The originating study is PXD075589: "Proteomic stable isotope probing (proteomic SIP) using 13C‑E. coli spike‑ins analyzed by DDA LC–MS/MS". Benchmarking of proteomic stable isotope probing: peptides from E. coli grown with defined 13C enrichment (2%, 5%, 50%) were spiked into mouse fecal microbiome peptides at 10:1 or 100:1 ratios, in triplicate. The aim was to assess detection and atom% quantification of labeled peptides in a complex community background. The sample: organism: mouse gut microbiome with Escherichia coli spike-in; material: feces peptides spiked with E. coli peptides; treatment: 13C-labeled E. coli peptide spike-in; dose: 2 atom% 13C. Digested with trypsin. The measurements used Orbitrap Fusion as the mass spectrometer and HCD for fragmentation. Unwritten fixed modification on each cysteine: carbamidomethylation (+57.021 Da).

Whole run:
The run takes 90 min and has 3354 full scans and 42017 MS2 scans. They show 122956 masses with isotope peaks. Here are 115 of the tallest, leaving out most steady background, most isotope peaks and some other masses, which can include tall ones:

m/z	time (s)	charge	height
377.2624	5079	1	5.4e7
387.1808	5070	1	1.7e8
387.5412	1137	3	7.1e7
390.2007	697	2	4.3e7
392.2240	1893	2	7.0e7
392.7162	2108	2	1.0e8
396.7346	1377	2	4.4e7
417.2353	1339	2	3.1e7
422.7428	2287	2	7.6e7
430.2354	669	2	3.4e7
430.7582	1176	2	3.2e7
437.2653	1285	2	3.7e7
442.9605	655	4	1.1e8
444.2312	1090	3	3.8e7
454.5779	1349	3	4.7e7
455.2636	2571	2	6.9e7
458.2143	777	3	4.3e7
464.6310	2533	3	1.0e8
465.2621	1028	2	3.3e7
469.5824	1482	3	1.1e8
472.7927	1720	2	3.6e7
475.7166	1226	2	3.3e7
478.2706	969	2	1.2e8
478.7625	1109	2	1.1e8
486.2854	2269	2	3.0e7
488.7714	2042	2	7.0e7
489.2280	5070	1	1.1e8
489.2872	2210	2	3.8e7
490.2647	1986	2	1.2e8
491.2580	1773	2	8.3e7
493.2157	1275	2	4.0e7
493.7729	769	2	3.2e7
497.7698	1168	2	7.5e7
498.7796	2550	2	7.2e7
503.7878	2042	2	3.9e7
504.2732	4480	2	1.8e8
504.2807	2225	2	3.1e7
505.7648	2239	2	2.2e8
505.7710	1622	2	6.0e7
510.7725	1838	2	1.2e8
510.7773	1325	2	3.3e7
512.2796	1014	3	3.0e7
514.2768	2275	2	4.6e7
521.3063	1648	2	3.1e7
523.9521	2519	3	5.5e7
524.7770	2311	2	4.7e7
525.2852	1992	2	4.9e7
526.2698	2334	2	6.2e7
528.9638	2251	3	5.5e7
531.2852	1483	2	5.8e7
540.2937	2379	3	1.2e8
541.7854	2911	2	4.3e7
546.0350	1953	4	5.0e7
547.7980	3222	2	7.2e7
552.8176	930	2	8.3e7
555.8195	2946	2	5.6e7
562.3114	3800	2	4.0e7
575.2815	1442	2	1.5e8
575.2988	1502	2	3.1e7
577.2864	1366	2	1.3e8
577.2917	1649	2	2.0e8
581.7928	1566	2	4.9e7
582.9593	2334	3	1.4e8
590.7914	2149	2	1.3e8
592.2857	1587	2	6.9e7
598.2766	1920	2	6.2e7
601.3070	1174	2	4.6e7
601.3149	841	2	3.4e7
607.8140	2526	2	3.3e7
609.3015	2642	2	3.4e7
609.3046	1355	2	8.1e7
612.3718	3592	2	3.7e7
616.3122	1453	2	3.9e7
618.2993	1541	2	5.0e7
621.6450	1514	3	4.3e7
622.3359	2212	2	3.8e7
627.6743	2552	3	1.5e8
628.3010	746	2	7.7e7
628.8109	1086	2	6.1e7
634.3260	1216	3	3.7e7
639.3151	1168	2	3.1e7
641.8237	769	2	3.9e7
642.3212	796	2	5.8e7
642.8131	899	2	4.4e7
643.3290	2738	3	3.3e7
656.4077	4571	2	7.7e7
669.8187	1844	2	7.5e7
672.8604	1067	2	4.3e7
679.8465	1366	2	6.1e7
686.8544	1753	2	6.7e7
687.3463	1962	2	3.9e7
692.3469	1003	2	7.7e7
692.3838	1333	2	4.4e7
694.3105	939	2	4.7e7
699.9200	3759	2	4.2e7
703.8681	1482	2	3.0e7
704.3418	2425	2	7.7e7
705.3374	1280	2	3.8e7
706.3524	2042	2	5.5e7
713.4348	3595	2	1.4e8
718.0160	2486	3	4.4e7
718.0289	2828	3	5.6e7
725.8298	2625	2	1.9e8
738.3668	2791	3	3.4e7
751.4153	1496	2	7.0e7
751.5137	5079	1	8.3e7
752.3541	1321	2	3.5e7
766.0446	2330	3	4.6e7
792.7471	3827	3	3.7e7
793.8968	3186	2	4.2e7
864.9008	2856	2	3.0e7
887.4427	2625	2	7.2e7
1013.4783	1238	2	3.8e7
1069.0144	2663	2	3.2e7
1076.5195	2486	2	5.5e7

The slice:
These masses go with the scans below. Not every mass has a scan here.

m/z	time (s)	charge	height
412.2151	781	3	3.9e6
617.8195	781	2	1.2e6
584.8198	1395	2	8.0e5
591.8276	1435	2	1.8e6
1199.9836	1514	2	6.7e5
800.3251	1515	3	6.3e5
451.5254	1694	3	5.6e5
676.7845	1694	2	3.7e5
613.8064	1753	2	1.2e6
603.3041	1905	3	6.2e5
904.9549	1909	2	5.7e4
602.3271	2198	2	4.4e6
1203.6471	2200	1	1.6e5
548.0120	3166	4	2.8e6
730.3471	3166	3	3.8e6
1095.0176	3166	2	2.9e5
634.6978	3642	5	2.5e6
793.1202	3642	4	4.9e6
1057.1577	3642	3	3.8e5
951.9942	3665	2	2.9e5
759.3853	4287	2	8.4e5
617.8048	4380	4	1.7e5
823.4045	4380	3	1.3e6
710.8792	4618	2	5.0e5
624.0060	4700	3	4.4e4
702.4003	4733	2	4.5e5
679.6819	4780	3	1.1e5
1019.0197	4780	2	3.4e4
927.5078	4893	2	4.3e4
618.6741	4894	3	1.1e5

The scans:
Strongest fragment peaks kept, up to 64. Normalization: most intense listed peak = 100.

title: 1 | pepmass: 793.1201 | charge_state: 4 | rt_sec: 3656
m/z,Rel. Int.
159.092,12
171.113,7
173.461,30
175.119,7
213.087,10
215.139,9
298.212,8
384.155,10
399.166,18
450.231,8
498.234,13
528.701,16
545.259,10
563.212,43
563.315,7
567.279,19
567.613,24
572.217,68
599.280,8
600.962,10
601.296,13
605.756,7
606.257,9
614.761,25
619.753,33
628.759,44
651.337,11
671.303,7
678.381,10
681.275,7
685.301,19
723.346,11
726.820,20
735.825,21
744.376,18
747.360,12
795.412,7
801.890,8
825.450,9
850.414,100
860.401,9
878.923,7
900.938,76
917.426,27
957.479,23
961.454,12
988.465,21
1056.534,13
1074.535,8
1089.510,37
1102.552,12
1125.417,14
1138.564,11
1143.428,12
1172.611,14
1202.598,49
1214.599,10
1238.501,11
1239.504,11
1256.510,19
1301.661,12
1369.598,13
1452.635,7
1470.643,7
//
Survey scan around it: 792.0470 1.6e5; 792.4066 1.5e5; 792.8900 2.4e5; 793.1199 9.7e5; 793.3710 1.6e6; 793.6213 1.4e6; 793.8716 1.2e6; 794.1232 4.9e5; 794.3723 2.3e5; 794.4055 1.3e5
Call: DGSFHHTCGGSLITPDWVLTAGHCISTSR
Reliability: very high, 99%
What each peak is: 159.09 [imm(W)], 175.12 [y1], 213.09 [internal PD], 215.14 [internal IT], 399.17 [internal PDW], 450.23 [y4], 498.23 [internal PDWV], 528.70 [b10++], 545.26 [y10++], 563.21 [b11-H2O++], 563.32 [y5], 567.28 [y15+++], 567.61 [y15+++ 13C], 572.22 [b11++], 600.96 [y16+++], 601.30 [y16+++ 13C], 619.75 [b12-H2O++], 628.76 [b12++], 651.34 [y12++], 681.28 [b6], 685.30 [b13++], 723.35 [y6], 726.82 [b14-H2O++], 735.83 [b14++], 744.38 [y13++], 801.89 [y14++], 850.41 [y15++], 860.40 [y7], 900.94 [y16++], 917.43 [y8], 957.48 [y17++], 988.47 [y9], 1089.51 [y10], 1125.42 [b11-H2O], 1143.43 [b11], 1202.60 [y11], 1238.50 [b12-H2O], 1239.50 [b12-H2O 13C], 1256.51 [b12], 1301.66 [y12], 1369.60 [b13], 1452.64 [b14-H2O], 1470.64 [b14]

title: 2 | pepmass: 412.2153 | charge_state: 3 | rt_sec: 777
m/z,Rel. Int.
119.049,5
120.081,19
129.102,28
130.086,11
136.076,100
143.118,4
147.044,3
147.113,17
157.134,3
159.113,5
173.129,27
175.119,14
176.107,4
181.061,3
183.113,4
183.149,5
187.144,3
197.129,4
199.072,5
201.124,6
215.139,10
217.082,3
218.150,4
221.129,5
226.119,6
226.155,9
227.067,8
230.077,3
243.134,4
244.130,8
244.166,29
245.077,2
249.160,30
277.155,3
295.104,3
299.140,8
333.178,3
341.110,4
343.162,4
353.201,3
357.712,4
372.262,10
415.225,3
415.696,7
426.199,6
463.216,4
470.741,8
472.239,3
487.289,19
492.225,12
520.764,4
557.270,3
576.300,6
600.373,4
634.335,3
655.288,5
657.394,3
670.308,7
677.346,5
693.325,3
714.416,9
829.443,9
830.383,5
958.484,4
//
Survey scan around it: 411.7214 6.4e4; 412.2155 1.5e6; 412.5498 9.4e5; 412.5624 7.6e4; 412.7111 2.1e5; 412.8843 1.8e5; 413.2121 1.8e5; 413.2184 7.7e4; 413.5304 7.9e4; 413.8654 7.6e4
Call: YIEDGGIDKPK
Reliability: very high, 99%
What each peak is: 129.10 [y1-H2O], 130.09 [y1-NH3], 136.08 [imm(Y)], 147.11 [y1], 215.14 [internal IE-CO], 217.08 [internal ED-CO], 226.16 [y2-H2O], 227.07 [internal ED-H2O], 230.08 [internal DGG], 243.13 [internal IE], 244.13 [internal DK], 244.17 [y2], 245.08 [internal ED], 249.16 [a2], 277.16 [b2], 343.16 [internal DGGI], 357.71 [y7++], 372.26 [y3], 415.23 [y8++], 470.74 [y9-H2O++], 487.29 [y4], 600.37 [y5], 657.39 [y6], 714.42 [y7], 829.44 [y8], 958.48 [y9]

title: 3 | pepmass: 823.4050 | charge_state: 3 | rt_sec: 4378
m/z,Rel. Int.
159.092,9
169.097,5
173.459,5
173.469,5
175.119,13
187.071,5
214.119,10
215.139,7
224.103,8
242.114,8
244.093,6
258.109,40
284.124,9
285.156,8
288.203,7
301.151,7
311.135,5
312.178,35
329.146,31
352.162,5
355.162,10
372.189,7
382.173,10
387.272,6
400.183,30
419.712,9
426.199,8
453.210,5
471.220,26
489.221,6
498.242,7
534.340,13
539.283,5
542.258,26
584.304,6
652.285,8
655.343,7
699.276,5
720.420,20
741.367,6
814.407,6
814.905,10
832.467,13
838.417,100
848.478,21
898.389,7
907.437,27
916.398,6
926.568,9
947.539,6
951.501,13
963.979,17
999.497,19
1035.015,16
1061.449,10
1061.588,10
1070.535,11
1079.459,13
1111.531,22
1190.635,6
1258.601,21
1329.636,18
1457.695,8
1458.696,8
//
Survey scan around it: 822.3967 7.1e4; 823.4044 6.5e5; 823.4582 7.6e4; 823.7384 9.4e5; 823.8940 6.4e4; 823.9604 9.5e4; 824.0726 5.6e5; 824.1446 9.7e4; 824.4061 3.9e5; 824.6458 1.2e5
Call: AADAAAAIGEGLQAFCIPGSVADHR
Reliability: very high, 99%
What each peak is: 175.12 [y1], 187.07 [internal AD], 214.12 [internal AAA], 224.10 [internal PGS-H2O], 242.11 [internal PGS], 244.09 [internal GEG], 258.11 [b3], 285.16 [internal AAAA], 301.15 [a4], 311.14 [b4-H2O], 312.18 [y2], 329.15 [b4], 372.19 [a5], 382.17 [b5-H2O], 400.18 [b5], 419.71 [y8++], 453.21 [b6-H2O], 471.22 [b6], 498.24 [y4], 542.26 [b7], 655.34 [b8], 741.37 [y7], 814.41 [y15++], 814.91 [y15++ 13C], 838.42 [y8], 907.44 [y17++], 951.50 [y9], 963.98 [y18++], 999.50 [y19++], 1035.02 [y20++], 1070.54 [y21++], 1111.53 [y10], 1258.60 [y11], 1329.64 [y12], 1457.70 [y13], 1458.70 [y13 13C]

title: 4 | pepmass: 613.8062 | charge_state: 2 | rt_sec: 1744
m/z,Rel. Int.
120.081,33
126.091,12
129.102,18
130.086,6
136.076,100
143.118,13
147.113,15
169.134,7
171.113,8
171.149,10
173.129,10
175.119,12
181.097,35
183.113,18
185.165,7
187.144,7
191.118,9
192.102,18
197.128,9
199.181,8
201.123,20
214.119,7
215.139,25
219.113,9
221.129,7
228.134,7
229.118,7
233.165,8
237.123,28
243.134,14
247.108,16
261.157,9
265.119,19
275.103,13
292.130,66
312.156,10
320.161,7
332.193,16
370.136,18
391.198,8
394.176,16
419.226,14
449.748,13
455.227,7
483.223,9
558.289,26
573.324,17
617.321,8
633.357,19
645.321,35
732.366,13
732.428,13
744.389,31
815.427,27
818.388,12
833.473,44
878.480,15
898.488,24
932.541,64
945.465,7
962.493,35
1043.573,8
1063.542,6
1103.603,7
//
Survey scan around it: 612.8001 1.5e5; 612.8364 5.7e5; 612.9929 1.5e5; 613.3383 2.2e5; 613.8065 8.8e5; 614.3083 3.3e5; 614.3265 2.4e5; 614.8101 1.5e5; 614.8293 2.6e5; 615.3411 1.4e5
Call: YTFAVSPEANK
Reliability: very high, 99%
What each peak is: 120.08 [imm(F)], 129.10 [y1-H2O], 130.09 [y1-NH3], 136.08 [imm(Y)], 147.11 [y1], 237.12 [a2], 247.11 [b2-H2O], 261.16 [y2], 265.12 [b2], 320.16 [internal TFA], 332.19 [y3], 394.18 [b3-H2O], 455.23 [a4], 483.22 [b4], 558.29 [y5], 645.32 [y6], 744.39 [y7], 815.43 [y8], 945.47 [y9-NH3], 962.49 [y9], 1063.54 [y10]
Further peaks fit a co-eluting peptide: YQVTVTLSGQK [z=2] - 292.13 [b2], 391.20 [b3], 419.23 [y4], 633.36 [y6], 732.43 [y7], 833.47 [y8], 932.54 [y9]

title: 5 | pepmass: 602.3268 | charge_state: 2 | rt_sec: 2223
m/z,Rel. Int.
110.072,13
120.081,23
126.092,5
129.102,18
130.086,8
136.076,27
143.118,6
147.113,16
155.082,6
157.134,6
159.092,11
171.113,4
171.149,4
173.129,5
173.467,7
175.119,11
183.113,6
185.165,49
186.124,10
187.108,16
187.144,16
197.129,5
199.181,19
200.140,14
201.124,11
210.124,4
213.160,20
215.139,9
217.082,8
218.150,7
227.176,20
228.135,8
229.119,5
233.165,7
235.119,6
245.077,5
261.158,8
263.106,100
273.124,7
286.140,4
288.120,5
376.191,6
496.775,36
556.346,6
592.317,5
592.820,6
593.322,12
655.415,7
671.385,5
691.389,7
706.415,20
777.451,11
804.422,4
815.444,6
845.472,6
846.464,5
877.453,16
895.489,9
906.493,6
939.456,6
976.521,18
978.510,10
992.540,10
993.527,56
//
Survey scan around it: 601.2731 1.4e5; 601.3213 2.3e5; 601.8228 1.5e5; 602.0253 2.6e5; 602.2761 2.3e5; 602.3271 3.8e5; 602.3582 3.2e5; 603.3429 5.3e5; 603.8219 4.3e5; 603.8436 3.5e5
Call: QVVGEFAANIR
Reliability: high, 90%
What each peak is: 120.08 [imm(F)], 175.12 [y1], 200.14 [a2], 210.12 [b2-H2O], 228.14 [b2], 593.32 [precursor-H2O++], 691.39 [y6], 877.45 [y8], 976.52 [y9]

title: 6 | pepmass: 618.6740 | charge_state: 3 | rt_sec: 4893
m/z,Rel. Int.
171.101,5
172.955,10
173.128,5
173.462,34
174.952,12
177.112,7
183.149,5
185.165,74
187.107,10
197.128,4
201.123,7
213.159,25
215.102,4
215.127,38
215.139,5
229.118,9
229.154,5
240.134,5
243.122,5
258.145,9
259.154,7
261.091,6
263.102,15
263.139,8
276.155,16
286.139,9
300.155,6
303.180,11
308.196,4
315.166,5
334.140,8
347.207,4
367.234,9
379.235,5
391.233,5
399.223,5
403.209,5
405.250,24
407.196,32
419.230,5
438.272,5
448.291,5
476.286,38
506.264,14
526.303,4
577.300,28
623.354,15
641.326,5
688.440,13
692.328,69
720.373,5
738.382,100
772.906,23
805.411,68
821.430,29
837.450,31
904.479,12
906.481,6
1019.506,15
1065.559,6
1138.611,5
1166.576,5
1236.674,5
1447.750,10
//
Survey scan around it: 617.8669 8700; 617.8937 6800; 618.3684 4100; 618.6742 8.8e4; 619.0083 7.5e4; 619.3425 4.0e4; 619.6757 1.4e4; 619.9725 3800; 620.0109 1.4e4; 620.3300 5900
Call: LVPPPLAFDVLDAVMEK
Reliability: very high, 99%
What each peak is: 185.17 [a2], 187.11 [internal DV-CO], 197.13 [internal VP], 201.12 [internal LD-CO], 213.16 [b2], 215.10 [internal DV], 229.12 [internal LD], 258.15 [y2-H2O], 261.09 [internal ME], 263.10 [internal FD], 276.16 [y2], 286.14 [internal DAV], 300.16 [internal LDA], 308.20 [internal PPL], 334.14 [internal AFD], 379.24 [internal PPLA], 391.23 [internal VPPP], 399.22 [internal VLDA], 403.21 [y7++], 405.25 [internal PPPL], 407.20 [y3], 476.29 [internal PPPLA], 506.26 [y4], 526.30 [internal PPLAF], 577.30 [y5], 623.35 [internal PPPLAF], 641.33 [internal PPLAFD], 688.44 [b7], 692.33 [y6], 772.91 [y14++], 805.41 [y7], 821.43 [y15++], 904.48 [y8], 1019.51 [y9], 1166.58 [y10], 1447.75 [y13]

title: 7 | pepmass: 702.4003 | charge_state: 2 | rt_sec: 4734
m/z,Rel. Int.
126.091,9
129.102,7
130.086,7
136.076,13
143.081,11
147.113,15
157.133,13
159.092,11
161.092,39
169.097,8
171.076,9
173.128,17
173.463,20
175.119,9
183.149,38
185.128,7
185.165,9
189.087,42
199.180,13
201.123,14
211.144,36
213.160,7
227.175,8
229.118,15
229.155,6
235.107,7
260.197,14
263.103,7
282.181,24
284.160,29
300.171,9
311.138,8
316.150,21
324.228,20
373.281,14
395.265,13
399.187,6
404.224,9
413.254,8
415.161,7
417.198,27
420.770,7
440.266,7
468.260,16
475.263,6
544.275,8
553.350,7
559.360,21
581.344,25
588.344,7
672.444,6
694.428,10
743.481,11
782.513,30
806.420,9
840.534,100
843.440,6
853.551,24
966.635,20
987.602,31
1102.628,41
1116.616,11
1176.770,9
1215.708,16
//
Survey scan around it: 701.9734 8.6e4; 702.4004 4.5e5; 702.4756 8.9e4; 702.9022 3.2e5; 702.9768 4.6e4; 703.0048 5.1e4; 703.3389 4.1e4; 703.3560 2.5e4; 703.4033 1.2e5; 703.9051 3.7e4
Call: TSLDFPALWLLK
Reliability: very high, 99%
What each peak is: 129.10 [y1-H2O], 130.09 [y1-NH3], 147.11 [y1], 157.13 [internal AL-CO], 159.09 [imm(W)], 161.09 [a2], 169.10 [internal PA], 171.08 [b2-H2O], 173.13 [internal SL-CO], 185.13 [internal AL], 189.09 [b2], 199.18 [internal LL-CO], 201.12 [internal SL], 227.18 [internal LL], 229.12 [internal LD], 235.11 [internal DF-CO], 260.20 [y2], 263.10 [internal DF], 282.18 [internal PAL], 284.16 [b3-H2O], 300.17 [internal LW], 316.15 [internal SLD], 373.28 [y3], 399.19 [b4-H2O], 413.25 [internal LWL], 417.20 [b4], 420.77 [y7++], 468.26 [internal PALW], 559.36 [y4], 581.34 [internal PALWL], 672.44 [y5], 694.43 [internal PALWLL], 743.48 [y6], 840.53 [y7], 987.60 [y8], 1102.63 [y9], 1215.71 [y10]

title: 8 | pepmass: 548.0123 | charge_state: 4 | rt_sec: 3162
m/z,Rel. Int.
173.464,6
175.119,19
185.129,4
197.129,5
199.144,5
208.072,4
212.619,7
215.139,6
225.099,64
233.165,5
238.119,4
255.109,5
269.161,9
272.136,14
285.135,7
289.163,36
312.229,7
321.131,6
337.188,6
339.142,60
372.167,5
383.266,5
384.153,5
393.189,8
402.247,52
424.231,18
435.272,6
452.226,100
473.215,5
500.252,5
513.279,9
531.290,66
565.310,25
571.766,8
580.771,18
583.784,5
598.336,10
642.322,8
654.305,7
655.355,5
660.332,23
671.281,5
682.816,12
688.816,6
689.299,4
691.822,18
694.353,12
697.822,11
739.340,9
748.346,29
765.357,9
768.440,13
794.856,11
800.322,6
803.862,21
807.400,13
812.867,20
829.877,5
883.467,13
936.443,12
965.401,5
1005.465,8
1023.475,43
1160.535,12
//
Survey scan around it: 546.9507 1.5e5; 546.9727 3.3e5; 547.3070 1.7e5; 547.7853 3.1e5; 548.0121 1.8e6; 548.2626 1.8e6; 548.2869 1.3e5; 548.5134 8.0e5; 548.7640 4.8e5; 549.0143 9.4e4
Call: SHNILETSFHSEFEEINR
Reliability: very high, 99%
What each peak is: 175.12 [y1], 225.10 [b2], 272.14 [y2-NH3], 285.14 [internal FH], 289.16 [y2], 321.13 [b3-H2O], 339.14 [b3], 372.17 [internal SFH], 402.25 [y3], 424.23 [a4], 452.23 [b4], 473.22 [internal TSFH], 513.28 [y4-H2O], 531.29 [y4], 565.31 [b5], 571.77 [y9-H2O++], 580.77 [y9++], 583.78 [b10++], 642.32 [y5-H2O], 654.31 [y10++], 660.33 [y5], 682.82 [b12-H2O++], 688.82 [y11-H2O++], 691.82 [b12++], 694.35 [b6], 697.82 [y11++], 739.34 [y12-H2O++], 748.35 [y12++], 765.36 [b13++], 803.86 [y13-H2O++], 807.40 [y6], 812.87 [y13++], 829.88 [b14++], 936.44 [y7], 1005.47 [y8-H2O], 1023.48 [y8], 1160.54 [y9]

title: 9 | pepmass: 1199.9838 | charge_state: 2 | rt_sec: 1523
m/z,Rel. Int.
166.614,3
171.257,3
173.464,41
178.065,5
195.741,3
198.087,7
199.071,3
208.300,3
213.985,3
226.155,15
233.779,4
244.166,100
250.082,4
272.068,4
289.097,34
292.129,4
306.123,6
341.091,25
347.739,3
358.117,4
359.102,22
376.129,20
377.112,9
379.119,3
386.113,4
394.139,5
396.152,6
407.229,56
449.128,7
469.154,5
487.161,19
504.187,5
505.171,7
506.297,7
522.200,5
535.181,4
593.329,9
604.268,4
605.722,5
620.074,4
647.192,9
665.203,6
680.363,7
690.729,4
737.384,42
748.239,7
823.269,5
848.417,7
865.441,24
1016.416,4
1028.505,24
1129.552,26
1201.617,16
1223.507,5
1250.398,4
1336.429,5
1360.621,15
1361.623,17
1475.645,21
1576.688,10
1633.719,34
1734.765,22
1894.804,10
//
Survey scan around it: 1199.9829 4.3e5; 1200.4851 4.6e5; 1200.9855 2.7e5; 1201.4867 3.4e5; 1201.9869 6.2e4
Call: ESCQCTGTDCATYQGSSVYPK
Reliability: very high, 99%
What each peak is: 199.07 [b2-H2O], 226.16 [y2-H2O], 244.17 [y2], 289.10 [internal CQ], 292.13 [internal YQ], 358.12 [internal SCQ-H2O], 359.10 [b3-H2O], 376.13 [internal SCQ], 377.11 [b3], 407.23 [y3], 449.13 [internal CQC], 487.16 [b4-H2O], 505.17 [b4], 506.30 [y4], 593.33 [y5], 647.19 [b5-H2O], 665.20 [b5], 680.36 [y6], 737.38 [y7], 748.24 [b6-H2O], 823.27 [b7], 848.42 [y8-NH3], 865.44 [y8], 1028.51 [y9], 1129.55 [y10], 1360.62 [y12], 1361.62 [y12 13C], 1475.65 [y13], 1576.69 [y14], 1633.72 [y15], 1734.77 [y16], 1894.80 [y17]

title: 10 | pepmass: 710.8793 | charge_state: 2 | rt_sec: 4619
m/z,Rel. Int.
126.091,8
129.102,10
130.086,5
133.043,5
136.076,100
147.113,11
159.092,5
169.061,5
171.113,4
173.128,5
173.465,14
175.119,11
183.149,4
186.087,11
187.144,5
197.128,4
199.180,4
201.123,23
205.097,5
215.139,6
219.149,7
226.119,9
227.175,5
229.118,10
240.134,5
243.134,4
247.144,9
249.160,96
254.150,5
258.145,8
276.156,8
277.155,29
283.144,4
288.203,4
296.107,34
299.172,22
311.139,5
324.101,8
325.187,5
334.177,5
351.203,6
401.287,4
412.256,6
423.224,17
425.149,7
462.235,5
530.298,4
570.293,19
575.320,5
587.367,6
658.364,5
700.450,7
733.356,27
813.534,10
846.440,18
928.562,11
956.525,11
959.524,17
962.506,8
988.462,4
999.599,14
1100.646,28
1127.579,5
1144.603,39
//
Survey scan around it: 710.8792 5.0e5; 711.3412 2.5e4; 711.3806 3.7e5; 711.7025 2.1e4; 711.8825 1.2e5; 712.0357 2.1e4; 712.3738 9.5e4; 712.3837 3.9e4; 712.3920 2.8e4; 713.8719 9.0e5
Call: YLGQLIYFFEK
Reliability: very high, 99%
What each peak is: 129.10 [y1-H2O], 130.09 [y1-NH3], 136.08 [imm(Y)], 147.11 [y1], 171.11 [internal LG], 186.09 [internal GQ], 199.18 [internal LI-CO], 227.18 [internal LI], 249.16 [a2], 258.15 [y2-H2O], 276.16 [y2], 277.16 [b2], 283.14 [internal YF-CO], 299.17 [internal LGQ], 311.14 [internal YF], 334.18 [b3], 412.26 [internal LGQL], 423.22 [y3], 462.24 [b4], 570.29 [y4], 575.32 [b5], 733.36 [y5], 846.44 [y6], 959.52 [y7], 1144.60 [y9]

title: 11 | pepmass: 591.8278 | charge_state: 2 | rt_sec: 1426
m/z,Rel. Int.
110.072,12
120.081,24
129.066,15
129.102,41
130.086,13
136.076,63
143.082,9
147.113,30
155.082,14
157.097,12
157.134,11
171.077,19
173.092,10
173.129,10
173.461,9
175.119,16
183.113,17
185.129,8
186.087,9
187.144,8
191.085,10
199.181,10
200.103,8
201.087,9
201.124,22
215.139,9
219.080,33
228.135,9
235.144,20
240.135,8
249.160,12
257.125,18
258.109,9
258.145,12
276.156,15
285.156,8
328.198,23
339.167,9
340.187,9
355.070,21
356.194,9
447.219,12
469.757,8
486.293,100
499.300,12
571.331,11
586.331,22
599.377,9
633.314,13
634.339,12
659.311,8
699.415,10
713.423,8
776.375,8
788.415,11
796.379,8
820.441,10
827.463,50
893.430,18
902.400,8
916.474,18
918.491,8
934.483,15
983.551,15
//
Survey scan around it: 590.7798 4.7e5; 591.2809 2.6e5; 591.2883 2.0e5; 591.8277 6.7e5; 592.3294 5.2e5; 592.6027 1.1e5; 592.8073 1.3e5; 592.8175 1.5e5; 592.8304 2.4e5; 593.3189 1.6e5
Call: not identified

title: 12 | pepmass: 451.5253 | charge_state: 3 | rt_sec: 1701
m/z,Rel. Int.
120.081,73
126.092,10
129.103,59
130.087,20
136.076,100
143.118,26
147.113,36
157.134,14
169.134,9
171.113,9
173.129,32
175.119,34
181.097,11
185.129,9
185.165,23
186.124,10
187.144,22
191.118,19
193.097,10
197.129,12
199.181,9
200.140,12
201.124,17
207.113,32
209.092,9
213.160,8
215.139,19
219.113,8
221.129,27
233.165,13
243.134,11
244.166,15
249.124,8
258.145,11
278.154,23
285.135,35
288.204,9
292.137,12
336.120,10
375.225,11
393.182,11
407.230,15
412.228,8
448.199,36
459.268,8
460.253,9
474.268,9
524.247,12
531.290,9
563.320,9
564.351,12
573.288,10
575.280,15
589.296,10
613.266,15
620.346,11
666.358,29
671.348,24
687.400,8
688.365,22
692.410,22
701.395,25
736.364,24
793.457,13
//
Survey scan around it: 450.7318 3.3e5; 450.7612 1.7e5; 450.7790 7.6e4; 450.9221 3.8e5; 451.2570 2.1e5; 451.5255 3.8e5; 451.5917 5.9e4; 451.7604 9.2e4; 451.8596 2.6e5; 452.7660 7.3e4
Call: FHYYEGYDMK
Reliability: very high, 99%
What each peak is: 120.08 [imm(F)], 129.10 [y1-H2O], 130.09 [y1-NH3], 136.08 [imm(Y)], 147.11 [y1], 278.15 [y2], 285.14 [b2], 336.12 [internal GYD], 393.18 [y3], 448.20 [b3], 613.27 [y5]

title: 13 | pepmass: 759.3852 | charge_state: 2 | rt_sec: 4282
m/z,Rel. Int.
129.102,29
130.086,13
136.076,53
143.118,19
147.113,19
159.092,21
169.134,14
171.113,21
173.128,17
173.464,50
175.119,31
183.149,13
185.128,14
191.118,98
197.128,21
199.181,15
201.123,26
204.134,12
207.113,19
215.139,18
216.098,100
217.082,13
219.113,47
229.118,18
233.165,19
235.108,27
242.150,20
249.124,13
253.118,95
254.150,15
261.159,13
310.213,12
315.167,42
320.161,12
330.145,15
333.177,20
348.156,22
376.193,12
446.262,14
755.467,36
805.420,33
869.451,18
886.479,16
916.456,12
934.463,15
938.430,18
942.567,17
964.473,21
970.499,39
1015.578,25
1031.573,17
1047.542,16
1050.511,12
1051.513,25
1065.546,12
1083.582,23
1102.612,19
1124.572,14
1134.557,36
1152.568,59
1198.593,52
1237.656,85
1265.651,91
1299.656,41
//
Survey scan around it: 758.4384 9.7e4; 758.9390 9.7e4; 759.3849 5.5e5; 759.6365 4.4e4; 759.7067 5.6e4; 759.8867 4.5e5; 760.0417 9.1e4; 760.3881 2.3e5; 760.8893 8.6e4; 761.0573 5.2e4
Call: AFTDLTRPYSIFS
Reliability: very high, 99%
What each peak is: 136.08 [imm(Y)], 173.13 [internal SI-CO], 191.12 [a2], 197.13 [internal LT-H2O], 201.12 [internal SI], 215.14 [internal LT], 217.08 [internal TD], 219.11 [b2], 229.12 [internal DL], 233.17 [internal IF-CO], 235.11 [y2-H2O], 249.12 [internal FT], 253.12 [y2], 261.16 [internal IF], 320.16 [b3], 330.15 [internal PYS-H2O], 348.16 [internal PYS], 805.42 [b7], 869.45 [y7], 970.50 [y8], 1083.58 [y9], 1124.57 [a10], 1134.56 [b10-H2O], 1152.57 [b10], 1237.66 [a11], 1265.65 [b11], 1299.66 [y11]

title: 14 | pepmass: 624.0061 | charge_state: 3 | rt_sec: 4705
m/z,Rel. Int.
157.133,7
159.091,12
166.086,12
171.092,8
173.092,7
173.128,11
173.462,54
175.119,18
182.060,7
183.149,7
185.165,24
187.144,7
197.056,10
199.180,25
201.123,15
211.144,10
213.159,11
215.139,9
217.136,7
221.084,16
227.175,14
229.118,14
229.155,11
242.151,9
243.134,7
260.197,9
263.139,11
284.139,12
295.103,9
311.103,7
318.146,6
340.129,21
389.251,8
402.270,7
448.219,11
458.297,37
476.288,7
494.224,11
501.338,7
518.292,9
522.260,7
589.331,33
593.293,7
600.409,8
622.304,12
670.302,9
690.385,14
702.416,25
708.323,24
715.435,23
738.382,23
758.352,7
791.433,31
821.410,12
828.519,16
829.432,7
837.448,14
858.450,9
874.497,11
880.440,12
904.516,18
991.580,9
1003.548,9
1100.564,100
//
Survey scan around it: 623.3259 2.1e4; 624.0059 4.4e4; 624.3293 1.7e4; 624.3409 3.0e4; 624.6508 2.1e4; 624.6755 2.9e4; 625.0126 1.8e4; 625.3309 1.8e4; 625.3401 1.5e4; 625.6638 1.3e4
Relative to scan 6, the neutral mass is about 16.00 Da heavier. The peaks in common include that scan's b2. Shifted by that mass, divided by the ion's charge: that scan's y4 to 522.26, y5 to 593.29, y6 to 708.32, y7 to 821.41, y15++ to 829.43.
Call: LVPPPLAFDVLDAVM(+15.99)EK
Reliability: high, 90%
What each peak is: 185.17 [a2], 213.16 [b2], 389.25 [b4-H2O], 522.26 [y4], 593.29 [y5], 708.32 [y6], 821.41 [y7], 829.43 [y15++]

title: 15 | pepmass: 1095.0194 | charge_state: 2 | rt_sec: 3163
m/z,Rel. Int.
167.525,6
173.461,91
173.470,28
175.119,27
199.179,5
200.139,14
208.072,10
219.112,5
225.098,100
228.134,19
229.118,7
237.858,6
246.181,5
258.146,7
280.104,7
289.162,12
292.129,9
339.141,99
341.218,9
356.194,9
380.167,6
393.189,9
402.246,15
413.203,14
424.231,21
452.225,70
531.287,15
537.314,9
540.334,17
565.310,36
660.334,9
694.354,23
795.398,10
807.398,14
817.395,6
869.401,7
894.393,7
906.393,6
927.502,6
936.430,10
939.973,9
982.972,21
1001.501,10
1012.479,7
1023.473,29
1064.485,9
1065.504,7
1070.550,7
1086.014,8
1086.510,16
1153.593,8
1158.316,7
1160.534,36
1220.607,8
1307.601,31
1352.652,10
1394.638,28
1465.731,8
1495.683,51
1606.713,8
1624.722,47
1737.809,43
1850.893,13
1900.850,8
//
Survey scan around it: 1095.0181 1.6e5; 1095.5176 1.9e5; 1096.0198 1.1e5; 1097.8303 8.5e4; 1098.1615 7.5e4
Same neutral mass as scan 8, in a different charge state and at about the same time. The peaks in common include scan 8's y1, y2, y3, y4, y5, y6, y8 and y9.
Call: SHNILETSFHSEFEEINR
Reliability: very high, 99%
What each peak is: 175.12 [y1], 200.14 [internal NI-CO], 225.10 [b2], 228.13 [internal NI], 289.16 [y2], 339.14 [b3], 341.22 [internal NIL], 402.25 [y3], 424.23 [a4], 452.23 [b4], 531.29 [y4], 537.31 [a5], 565.31 [b5], 660.33 [y5], 694.35 [b6], 795.40 [b7], 807.40 [y6], 869.40 [y14++], 894.39 [b15++], 982.97 [y16++], 1012.48 [b9-NH3], 1023.47 [y8], 1086.01 [precursor-H2O++], 1086.51 [precursor-NH3++], 1160.53 [y9], 1307.60 [y10], 1394.64 [y11], 1495.68 [y12], 1606.71 [y13-H2O], 1624.72 [y13], 1737.81 [y14], 1850.89 [y15]

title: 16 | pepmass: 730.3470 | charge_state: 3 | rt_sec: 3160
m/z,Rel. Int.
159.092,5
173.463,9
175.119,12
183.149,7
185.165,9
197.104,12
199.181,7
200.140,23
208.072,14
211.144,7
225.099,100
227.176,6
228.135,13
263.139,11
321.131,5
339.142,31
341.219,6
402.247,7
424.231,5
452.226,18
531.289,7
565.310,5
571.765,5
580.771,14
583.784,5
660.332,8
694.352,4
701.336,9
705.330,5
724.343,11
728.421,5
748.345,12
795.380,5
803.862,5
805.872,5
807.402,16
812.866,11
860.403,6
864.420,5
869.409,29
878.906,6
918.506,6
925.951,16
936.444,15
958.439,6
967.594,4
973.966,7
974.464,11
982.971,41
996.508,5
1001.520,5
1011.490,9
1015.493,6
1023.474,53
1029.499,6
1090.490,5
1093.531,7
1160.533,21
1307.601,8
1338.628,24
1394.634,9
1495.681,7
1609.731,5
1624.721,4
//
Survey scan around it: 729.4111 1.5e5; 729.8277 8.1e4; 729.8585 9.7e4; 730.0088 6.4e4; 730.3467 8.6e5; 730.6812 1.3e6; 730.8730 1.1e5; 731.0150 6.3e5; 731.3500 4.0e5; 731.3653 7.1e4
Same neutral mass as scan 8, at another charge and at about the same time. Recurring here: scan 8's y5, y6, y7, y8, y9, y9++, y12++ and y13++.
Call: SHNILETSFHSEFEEINR
Reliability: very high, 99%
What each peak is: 175.12 [y1], 197.10 [a2], 199.18 [internal IL-CO], 200.14 [internal NI-CO], 225.10 [b2], 227.18 [internal IL], 228.14 [internal NI], 321.13 [b3-H2O], 339.14 [b3], 341.22 [internal NIL], 402.25 [y3], 424.23 [a4], 452.23 [b4], 531.29 [y4], 565.31 [b5], 571.77 [y9-H2O++], 580.77 [y9++], 583.78 [b10++], 660.33 [y5], 694.35 [b6], 701.34 [y17+++], 724.34 [precursor-H2O+++], 748.35 [y12++], 803.86 [y13-H2O++], 807.40 [y6], 812.87 [y13++], 860.40 [y14-H2O++], 864.42 [b8-H2O], 869.41 [y14++], 925.95 [y15++], 936.44 [y7], 973.97 [y16-H2O++], 974.46 [y16-NH3++], 982.97 [y16++], 1011.49 [b9-H2O], 1023.47 [y8], 1029.50 [b9], 1160.53 [y9], 1307.60 [y10], 1394.63 [y11], 1495.68 [y12], 1624.72 [y13]

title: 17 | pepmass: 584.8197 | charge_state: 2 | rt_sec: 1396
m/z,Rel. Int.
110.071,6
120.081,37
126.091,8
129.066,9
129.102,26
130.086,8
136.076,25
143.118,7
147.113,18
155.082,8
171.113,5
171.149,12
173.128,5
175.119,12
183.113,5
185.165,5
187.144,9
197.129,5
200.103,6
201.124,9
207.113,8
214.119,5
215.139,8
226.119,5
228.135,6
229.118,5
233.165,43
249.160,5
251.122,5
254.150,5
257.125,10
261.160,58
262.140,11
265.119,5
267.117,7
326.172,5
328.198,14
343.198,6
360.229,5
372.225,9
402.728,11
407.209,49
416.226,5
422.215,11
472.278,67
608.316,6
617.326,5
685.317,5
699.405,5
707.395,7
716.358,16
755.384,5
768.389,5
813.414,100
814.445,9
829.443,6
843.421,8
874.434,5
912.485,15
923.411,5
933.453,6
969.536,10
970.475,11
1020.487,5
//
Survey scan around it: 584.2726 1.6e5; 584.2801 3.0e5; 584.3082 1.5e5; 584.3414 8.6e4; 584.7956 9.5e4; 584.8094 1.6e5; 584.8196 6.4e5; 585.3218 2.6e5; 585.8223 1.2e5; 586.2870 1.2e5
Call: AGAGVNNIPLDK
Reliability: very high, 99%
What each peak is: 129.07 [b2], 129.10 [y1-H2O], 130.09 [y1-NH3], 147.11 [y1], 200.10 [b3], 257.13 [b4], 262.14 [y2], 472.28 [y4], 699.41 [y6], 969.54 [y9]

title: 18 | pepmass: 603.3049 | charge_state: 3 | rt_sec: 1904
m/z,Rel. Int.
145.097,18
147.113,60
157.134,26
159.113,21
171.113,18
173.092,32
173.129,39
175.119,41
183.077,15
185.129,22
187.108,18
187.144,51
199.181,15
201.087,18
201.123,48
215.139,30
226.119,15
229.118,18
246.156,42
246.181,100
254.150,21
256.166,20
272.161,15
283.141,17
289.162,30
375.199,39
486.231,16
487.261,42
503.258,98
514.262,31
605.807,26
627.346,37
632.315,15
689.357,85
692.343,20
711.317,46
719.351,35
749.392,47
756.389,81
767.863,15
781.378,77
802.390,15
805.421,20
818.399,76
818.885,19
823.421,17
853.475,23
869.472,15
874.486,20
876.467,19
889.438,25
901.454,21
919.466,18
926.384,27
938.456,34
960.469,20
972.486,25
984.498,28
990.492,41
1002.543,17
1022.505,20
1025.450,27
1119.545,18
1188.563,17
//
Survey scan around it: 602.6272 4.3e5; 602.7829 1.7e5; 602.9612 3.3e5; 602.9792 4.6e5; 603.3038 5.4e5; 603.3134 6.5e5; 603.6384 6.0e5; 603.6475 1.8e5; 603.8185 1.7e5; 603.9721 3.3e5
Call: VGVYHYVTAESVQEAR
Reliability: very high, 99%
What each peak is: 175.12 [y1], 246.16 [y2], 254.15 [internal VTA-H2O], 256.17 [b3], 272.16 [internal VTA], 375.20 [y3], 486.23 [y4-NH3], 503.26 [y4], 689.36 [y6], 719.35 [b6], 767.86 [y13-H2O++], 818.40 [y7], 889.44 [y8], 901.45 [b8-H2O], 919.47 [b8], 972.49 [b9-H2O], 1119.55 [b10], 1188.56 [b11-H2O]

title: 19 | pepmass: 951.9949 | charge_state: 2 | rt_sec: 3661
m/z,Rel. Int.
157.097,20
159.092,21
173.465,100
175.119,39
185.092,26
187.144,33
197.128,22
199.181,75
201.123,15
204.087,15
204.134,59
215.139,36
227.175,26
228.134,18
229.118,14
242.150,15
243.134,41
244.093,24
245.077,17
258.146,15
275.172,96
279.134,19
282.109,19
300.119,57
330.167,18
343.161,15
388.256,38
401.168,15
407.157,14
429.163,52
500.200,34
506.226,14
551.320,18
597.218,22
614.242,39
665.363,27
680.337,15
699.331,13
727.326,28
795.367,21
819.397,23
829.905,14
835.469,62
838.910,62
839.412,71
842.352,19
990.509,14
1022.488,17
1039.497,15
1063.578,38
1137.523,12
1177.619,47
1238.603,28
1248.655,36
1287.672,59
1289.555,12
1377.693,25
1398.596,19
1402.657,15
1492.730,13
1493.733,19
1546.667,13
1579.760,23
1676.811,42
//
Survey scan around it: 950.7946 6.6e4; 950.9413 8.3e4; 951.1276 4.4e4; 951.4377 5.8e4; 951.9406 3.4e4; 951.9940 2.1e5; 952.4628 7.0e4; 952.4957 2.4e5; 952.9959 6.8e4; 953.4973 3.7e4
Call: LIPSDEANLDGLNYIAGK
Reliability: very high, 99%
What each peak is: 199.18 [a2], 204.13 [y2], 227.18 [b2], 242.15 [internal IAG], 258.15 [y3-NH3], 275.17 [y3], 282.11 [internal PSD-H2O], 300.12 [internal PSD], 343.16 [internal NLD], 388.26 [y4], 429.16 [internal PSDE], 500.20 [internal PSDEA], 551.32 [y5], 614.24 [internal PSDEAN], 665.36 [y6], 829.91 [y16-H2O++], 835.47 [y8], 838.91 [y16++], 839.41 [y16++ 13C], 1063.58 [y10], 1177.62 [y11], 1248.66 [y12], 1377.69 [y13], 1492.73 [y14], 1493.73 [y14 13C], 1579.76 [y15], 1676.81 [y16]

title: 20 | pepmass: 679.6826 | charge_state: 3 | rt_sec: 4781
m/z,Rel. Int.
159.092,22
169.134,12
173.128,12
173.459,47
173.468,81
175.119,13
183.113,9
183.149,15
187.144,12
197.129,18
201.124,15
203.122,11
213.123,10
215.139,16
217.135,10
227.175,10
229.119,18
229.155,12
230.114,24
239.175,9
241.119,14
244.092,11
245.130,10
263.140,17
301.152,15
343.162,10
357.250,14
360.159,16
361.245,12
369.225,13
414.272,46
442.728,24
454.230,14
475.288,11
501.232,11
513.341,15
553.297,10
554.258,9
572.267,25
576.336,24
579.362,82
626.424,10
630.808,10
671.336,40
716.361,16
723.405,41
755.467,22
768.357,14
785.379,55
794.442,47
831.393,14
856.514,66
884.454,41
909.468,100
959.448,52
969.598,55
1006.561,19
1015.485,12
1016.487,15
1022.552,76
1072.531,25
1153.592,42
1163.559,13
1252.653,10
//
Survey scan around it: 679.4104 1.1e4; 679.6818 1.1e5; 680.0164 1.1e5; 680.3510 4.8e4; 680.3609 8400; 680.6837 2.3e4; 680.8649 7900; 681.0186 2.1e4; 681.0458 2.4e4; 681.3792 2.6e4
Call: TQAAEAVNVMLDAFTNTLK
Reliability: very high, 99%
What each peak is: 230.11 [b2], 301.15 [b3], 343.16 [internal AAEA], 360.16 [internal MLD], 361.25 [y3], 475.29 [y4], 501.23 [b5], 554.26 [b6-H2O], 572.27 [b6], 576.34 [y5], 671.34 [b7], 723.41 [y6], 768.36 [b8-NH3], 785.38 [b8], 794.44 [y7], 884.45 [b9], 909.47 [y8], 1015.49 [b10], 1016.49 [b10 13C], 1022.55 [y9], 1153.59 [y10], 1252.65 [y11]

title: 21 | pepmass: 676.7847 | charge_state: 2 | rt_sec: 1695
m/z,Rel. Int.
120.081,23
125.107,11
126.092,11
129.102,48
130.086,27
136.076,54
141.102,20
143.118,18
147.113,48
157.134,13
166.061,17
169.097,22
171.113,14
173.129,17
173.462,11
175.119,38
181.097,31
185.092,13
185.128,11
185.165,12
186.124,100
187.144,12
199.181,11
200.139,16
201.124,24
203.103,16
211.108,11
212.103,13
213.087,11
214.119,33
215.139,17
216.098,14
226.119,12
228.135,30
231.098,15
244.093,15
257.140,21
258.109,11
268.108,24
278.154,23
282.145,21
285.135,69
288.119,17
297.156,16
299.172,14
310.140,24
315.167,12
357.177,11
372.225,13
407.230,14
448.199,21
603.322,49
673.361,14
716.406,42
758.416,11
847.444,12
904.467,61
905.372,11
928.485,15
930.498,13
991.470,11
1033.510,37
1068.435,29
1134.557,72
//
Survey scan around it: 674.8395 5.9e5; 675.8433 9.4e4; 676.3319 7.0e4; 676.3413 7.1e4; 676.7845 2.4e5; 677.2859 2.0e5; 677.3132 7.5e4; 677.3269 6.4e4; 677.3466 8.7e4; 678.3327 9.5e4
Same neutral mass as scan 12, in a different charge state and at about the same time. Shared peaks include that scan's b2, b3, y1 and y2.
Call: FHYYEGYDMK
Reliability: high, 90%
What each peak is: 120.08 [imm(F)], 129.10 [y1-H2O], 130.09 [y1-NH3], 136.08 [imm(Y)], 147.11 [y1], 257.14 [a2], 278.15 [y2], 285.14 [b2], 448.20 [b3], 905.37 [y7], 1068.44 [y8]

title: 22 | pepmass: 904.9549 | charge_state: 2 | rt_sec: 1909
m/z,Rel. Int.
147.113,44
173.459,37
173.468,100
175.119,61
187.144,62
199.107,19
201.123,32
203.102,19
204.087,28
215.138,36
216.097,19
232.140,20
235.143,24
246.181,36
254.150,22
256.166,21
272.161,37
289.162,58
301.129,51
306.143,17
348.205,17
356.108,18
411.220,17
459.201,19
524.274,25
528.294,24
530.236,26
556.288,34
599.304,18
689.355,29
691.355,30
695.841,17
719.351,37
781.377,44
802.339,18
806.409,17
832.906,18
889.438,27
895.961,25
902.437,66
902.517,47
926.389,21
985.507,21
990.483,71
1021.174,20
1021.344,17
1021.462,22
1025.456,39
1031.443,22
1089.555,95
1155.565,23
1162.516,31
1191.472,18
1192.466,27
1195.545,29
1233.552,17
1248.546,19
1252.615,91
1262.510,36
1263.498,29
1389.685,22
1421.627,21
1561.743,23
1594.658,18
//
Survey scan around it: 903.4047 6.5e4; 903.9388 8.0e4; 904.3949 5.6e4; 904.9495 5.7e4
Call: VGVYHYVTAESVQEAR at M+1
Reliability: very high, 99%
What each peak is: 175.12 [y1], 254.15 [internal VTA-H2O], 256.17 [b3], 272.16 [internal VTA], 528.29 [a5], 556.29 [b5], 689.36 [y6], 691.36 [a6], 719.35 [b6], 889.44 [y8], 990.48 [y9], 1089.56 [y10], 1252.62 [y11], 1389.69 [y12]

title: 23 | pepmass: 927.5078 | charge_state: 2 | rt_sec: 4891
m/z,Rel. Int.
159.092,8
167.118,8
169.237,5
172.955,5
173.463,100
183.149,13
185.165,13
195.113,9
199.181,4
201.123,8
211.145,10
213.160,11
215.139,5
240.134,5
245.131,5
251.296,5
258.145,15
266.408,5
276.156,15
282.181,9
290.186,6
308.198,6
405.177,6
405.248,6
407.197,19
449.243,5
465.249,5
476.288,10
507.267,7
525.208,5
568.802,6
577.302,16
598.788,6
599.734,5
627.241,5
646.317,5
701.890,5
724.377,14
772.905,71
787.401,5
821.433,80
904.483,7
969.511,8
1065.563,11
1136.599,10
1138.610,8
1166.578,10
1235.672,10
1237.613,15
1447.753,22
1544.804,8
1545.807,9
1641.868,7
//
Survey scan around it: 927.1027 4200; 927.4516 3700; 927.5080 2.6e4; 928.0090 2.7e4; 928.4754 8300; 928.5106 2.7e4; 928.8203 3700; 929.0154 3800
The same neutral mass as scan 6, at another charge and at about the same time. Shared peaks include scan 6's y2, y3, y5, y8, y10, y13, y14++ and y15++.
Call: LVPPPLAFDVLDAVMEK
Reliability: very high, 99%
What each peak is: 167.12 [internal PP-CO], 183.15 [internal PL-CO], 185.17 [a2], 195.11 [internal PP], 211.15 [internal PL], 213.16 [b2], 258.15 [y2-H2O], 276.16 [y2], 282.18 [internal PLA], 308.20 [internal PPL], 405.25 [internal PPPL], 407.20 [y3], 476.29 [internal PPPLA], 577.30 [y5], 724.38 [y13++], 772.91 [y14++], 787.40 [y7-H2O], 821.43 [y15++], 904.48 [y8], 1166.58 [y10], 1237.61 [y11], 1447.75 [y13], 1544.80 [y14], 1545.81 [y14 13C], 1641.87 [y15]

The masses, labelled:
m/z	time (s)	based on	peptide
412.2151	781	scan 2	YIEDGGIDKPK
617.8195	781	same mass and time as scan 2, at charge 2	YIEDGGIDKPK
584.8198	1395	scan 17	AGAGVNNIPLDK
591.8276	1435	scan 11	unassigned
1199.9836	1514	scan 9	ESCQCTGTDCATYQGSSVYPK
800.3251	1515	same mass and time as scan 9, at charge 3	ESCQCTGTDCATYQGSSVYPK
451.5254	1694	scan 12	FHYYEGYDMK
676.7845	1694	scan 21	FHYYEGYDMK
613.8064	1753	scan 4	YTFAVSPEANK
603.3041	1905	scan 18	VGVYHYVTAESVQEAR
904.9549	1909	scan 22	VGVYHYVTAESVQEAR at M+1
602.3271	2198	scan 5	QVVGEFAANIR
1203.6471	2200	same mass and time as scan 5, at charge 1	QVVGEFAANIR
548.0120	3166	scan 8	SHNILETSFHSEFEEINR
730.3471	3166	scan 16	SHNILETSFHSEFEEINR
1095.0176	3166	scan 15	SHNILETSFHSEFEEINR
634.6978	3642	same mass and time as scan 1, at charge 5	DGSFHHTCGGSLITPDWVLTAGHCISTSR
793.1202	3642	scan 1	DGSFHHTCGGSLITPDWVLTAGHCISTSR
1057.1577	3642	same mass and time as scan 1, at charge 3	DGSFHHTCGGSLITPDWVLTAGHCISTSR
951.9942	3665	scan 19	LIPSDEANLDGLNYIAGK
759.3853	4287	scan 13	AFTDLTRPYSIFS
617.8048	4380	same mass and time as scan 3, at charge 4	AADAAAAIGEGLQAFCIPGSVADHR
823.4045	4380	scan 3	AADAAAAIGEGLQAFCIPGSVADHR
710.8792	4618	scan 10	YLGQLIYFFEK
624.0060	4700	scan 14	LVPPPLAFDVLDAVM(+15.99)EK
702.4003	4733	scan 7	TSLDFPALWLLK
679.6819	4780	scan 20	TQAAEAVNVMLDAFTNTLK
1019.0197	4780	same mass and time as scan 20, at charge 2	TQAAEAVNVMLDAFTNTLK
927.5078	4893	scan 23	LVPPPLAFDVLDAVMEK
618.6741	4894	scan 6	LVPPPLAFDVLDAVMEK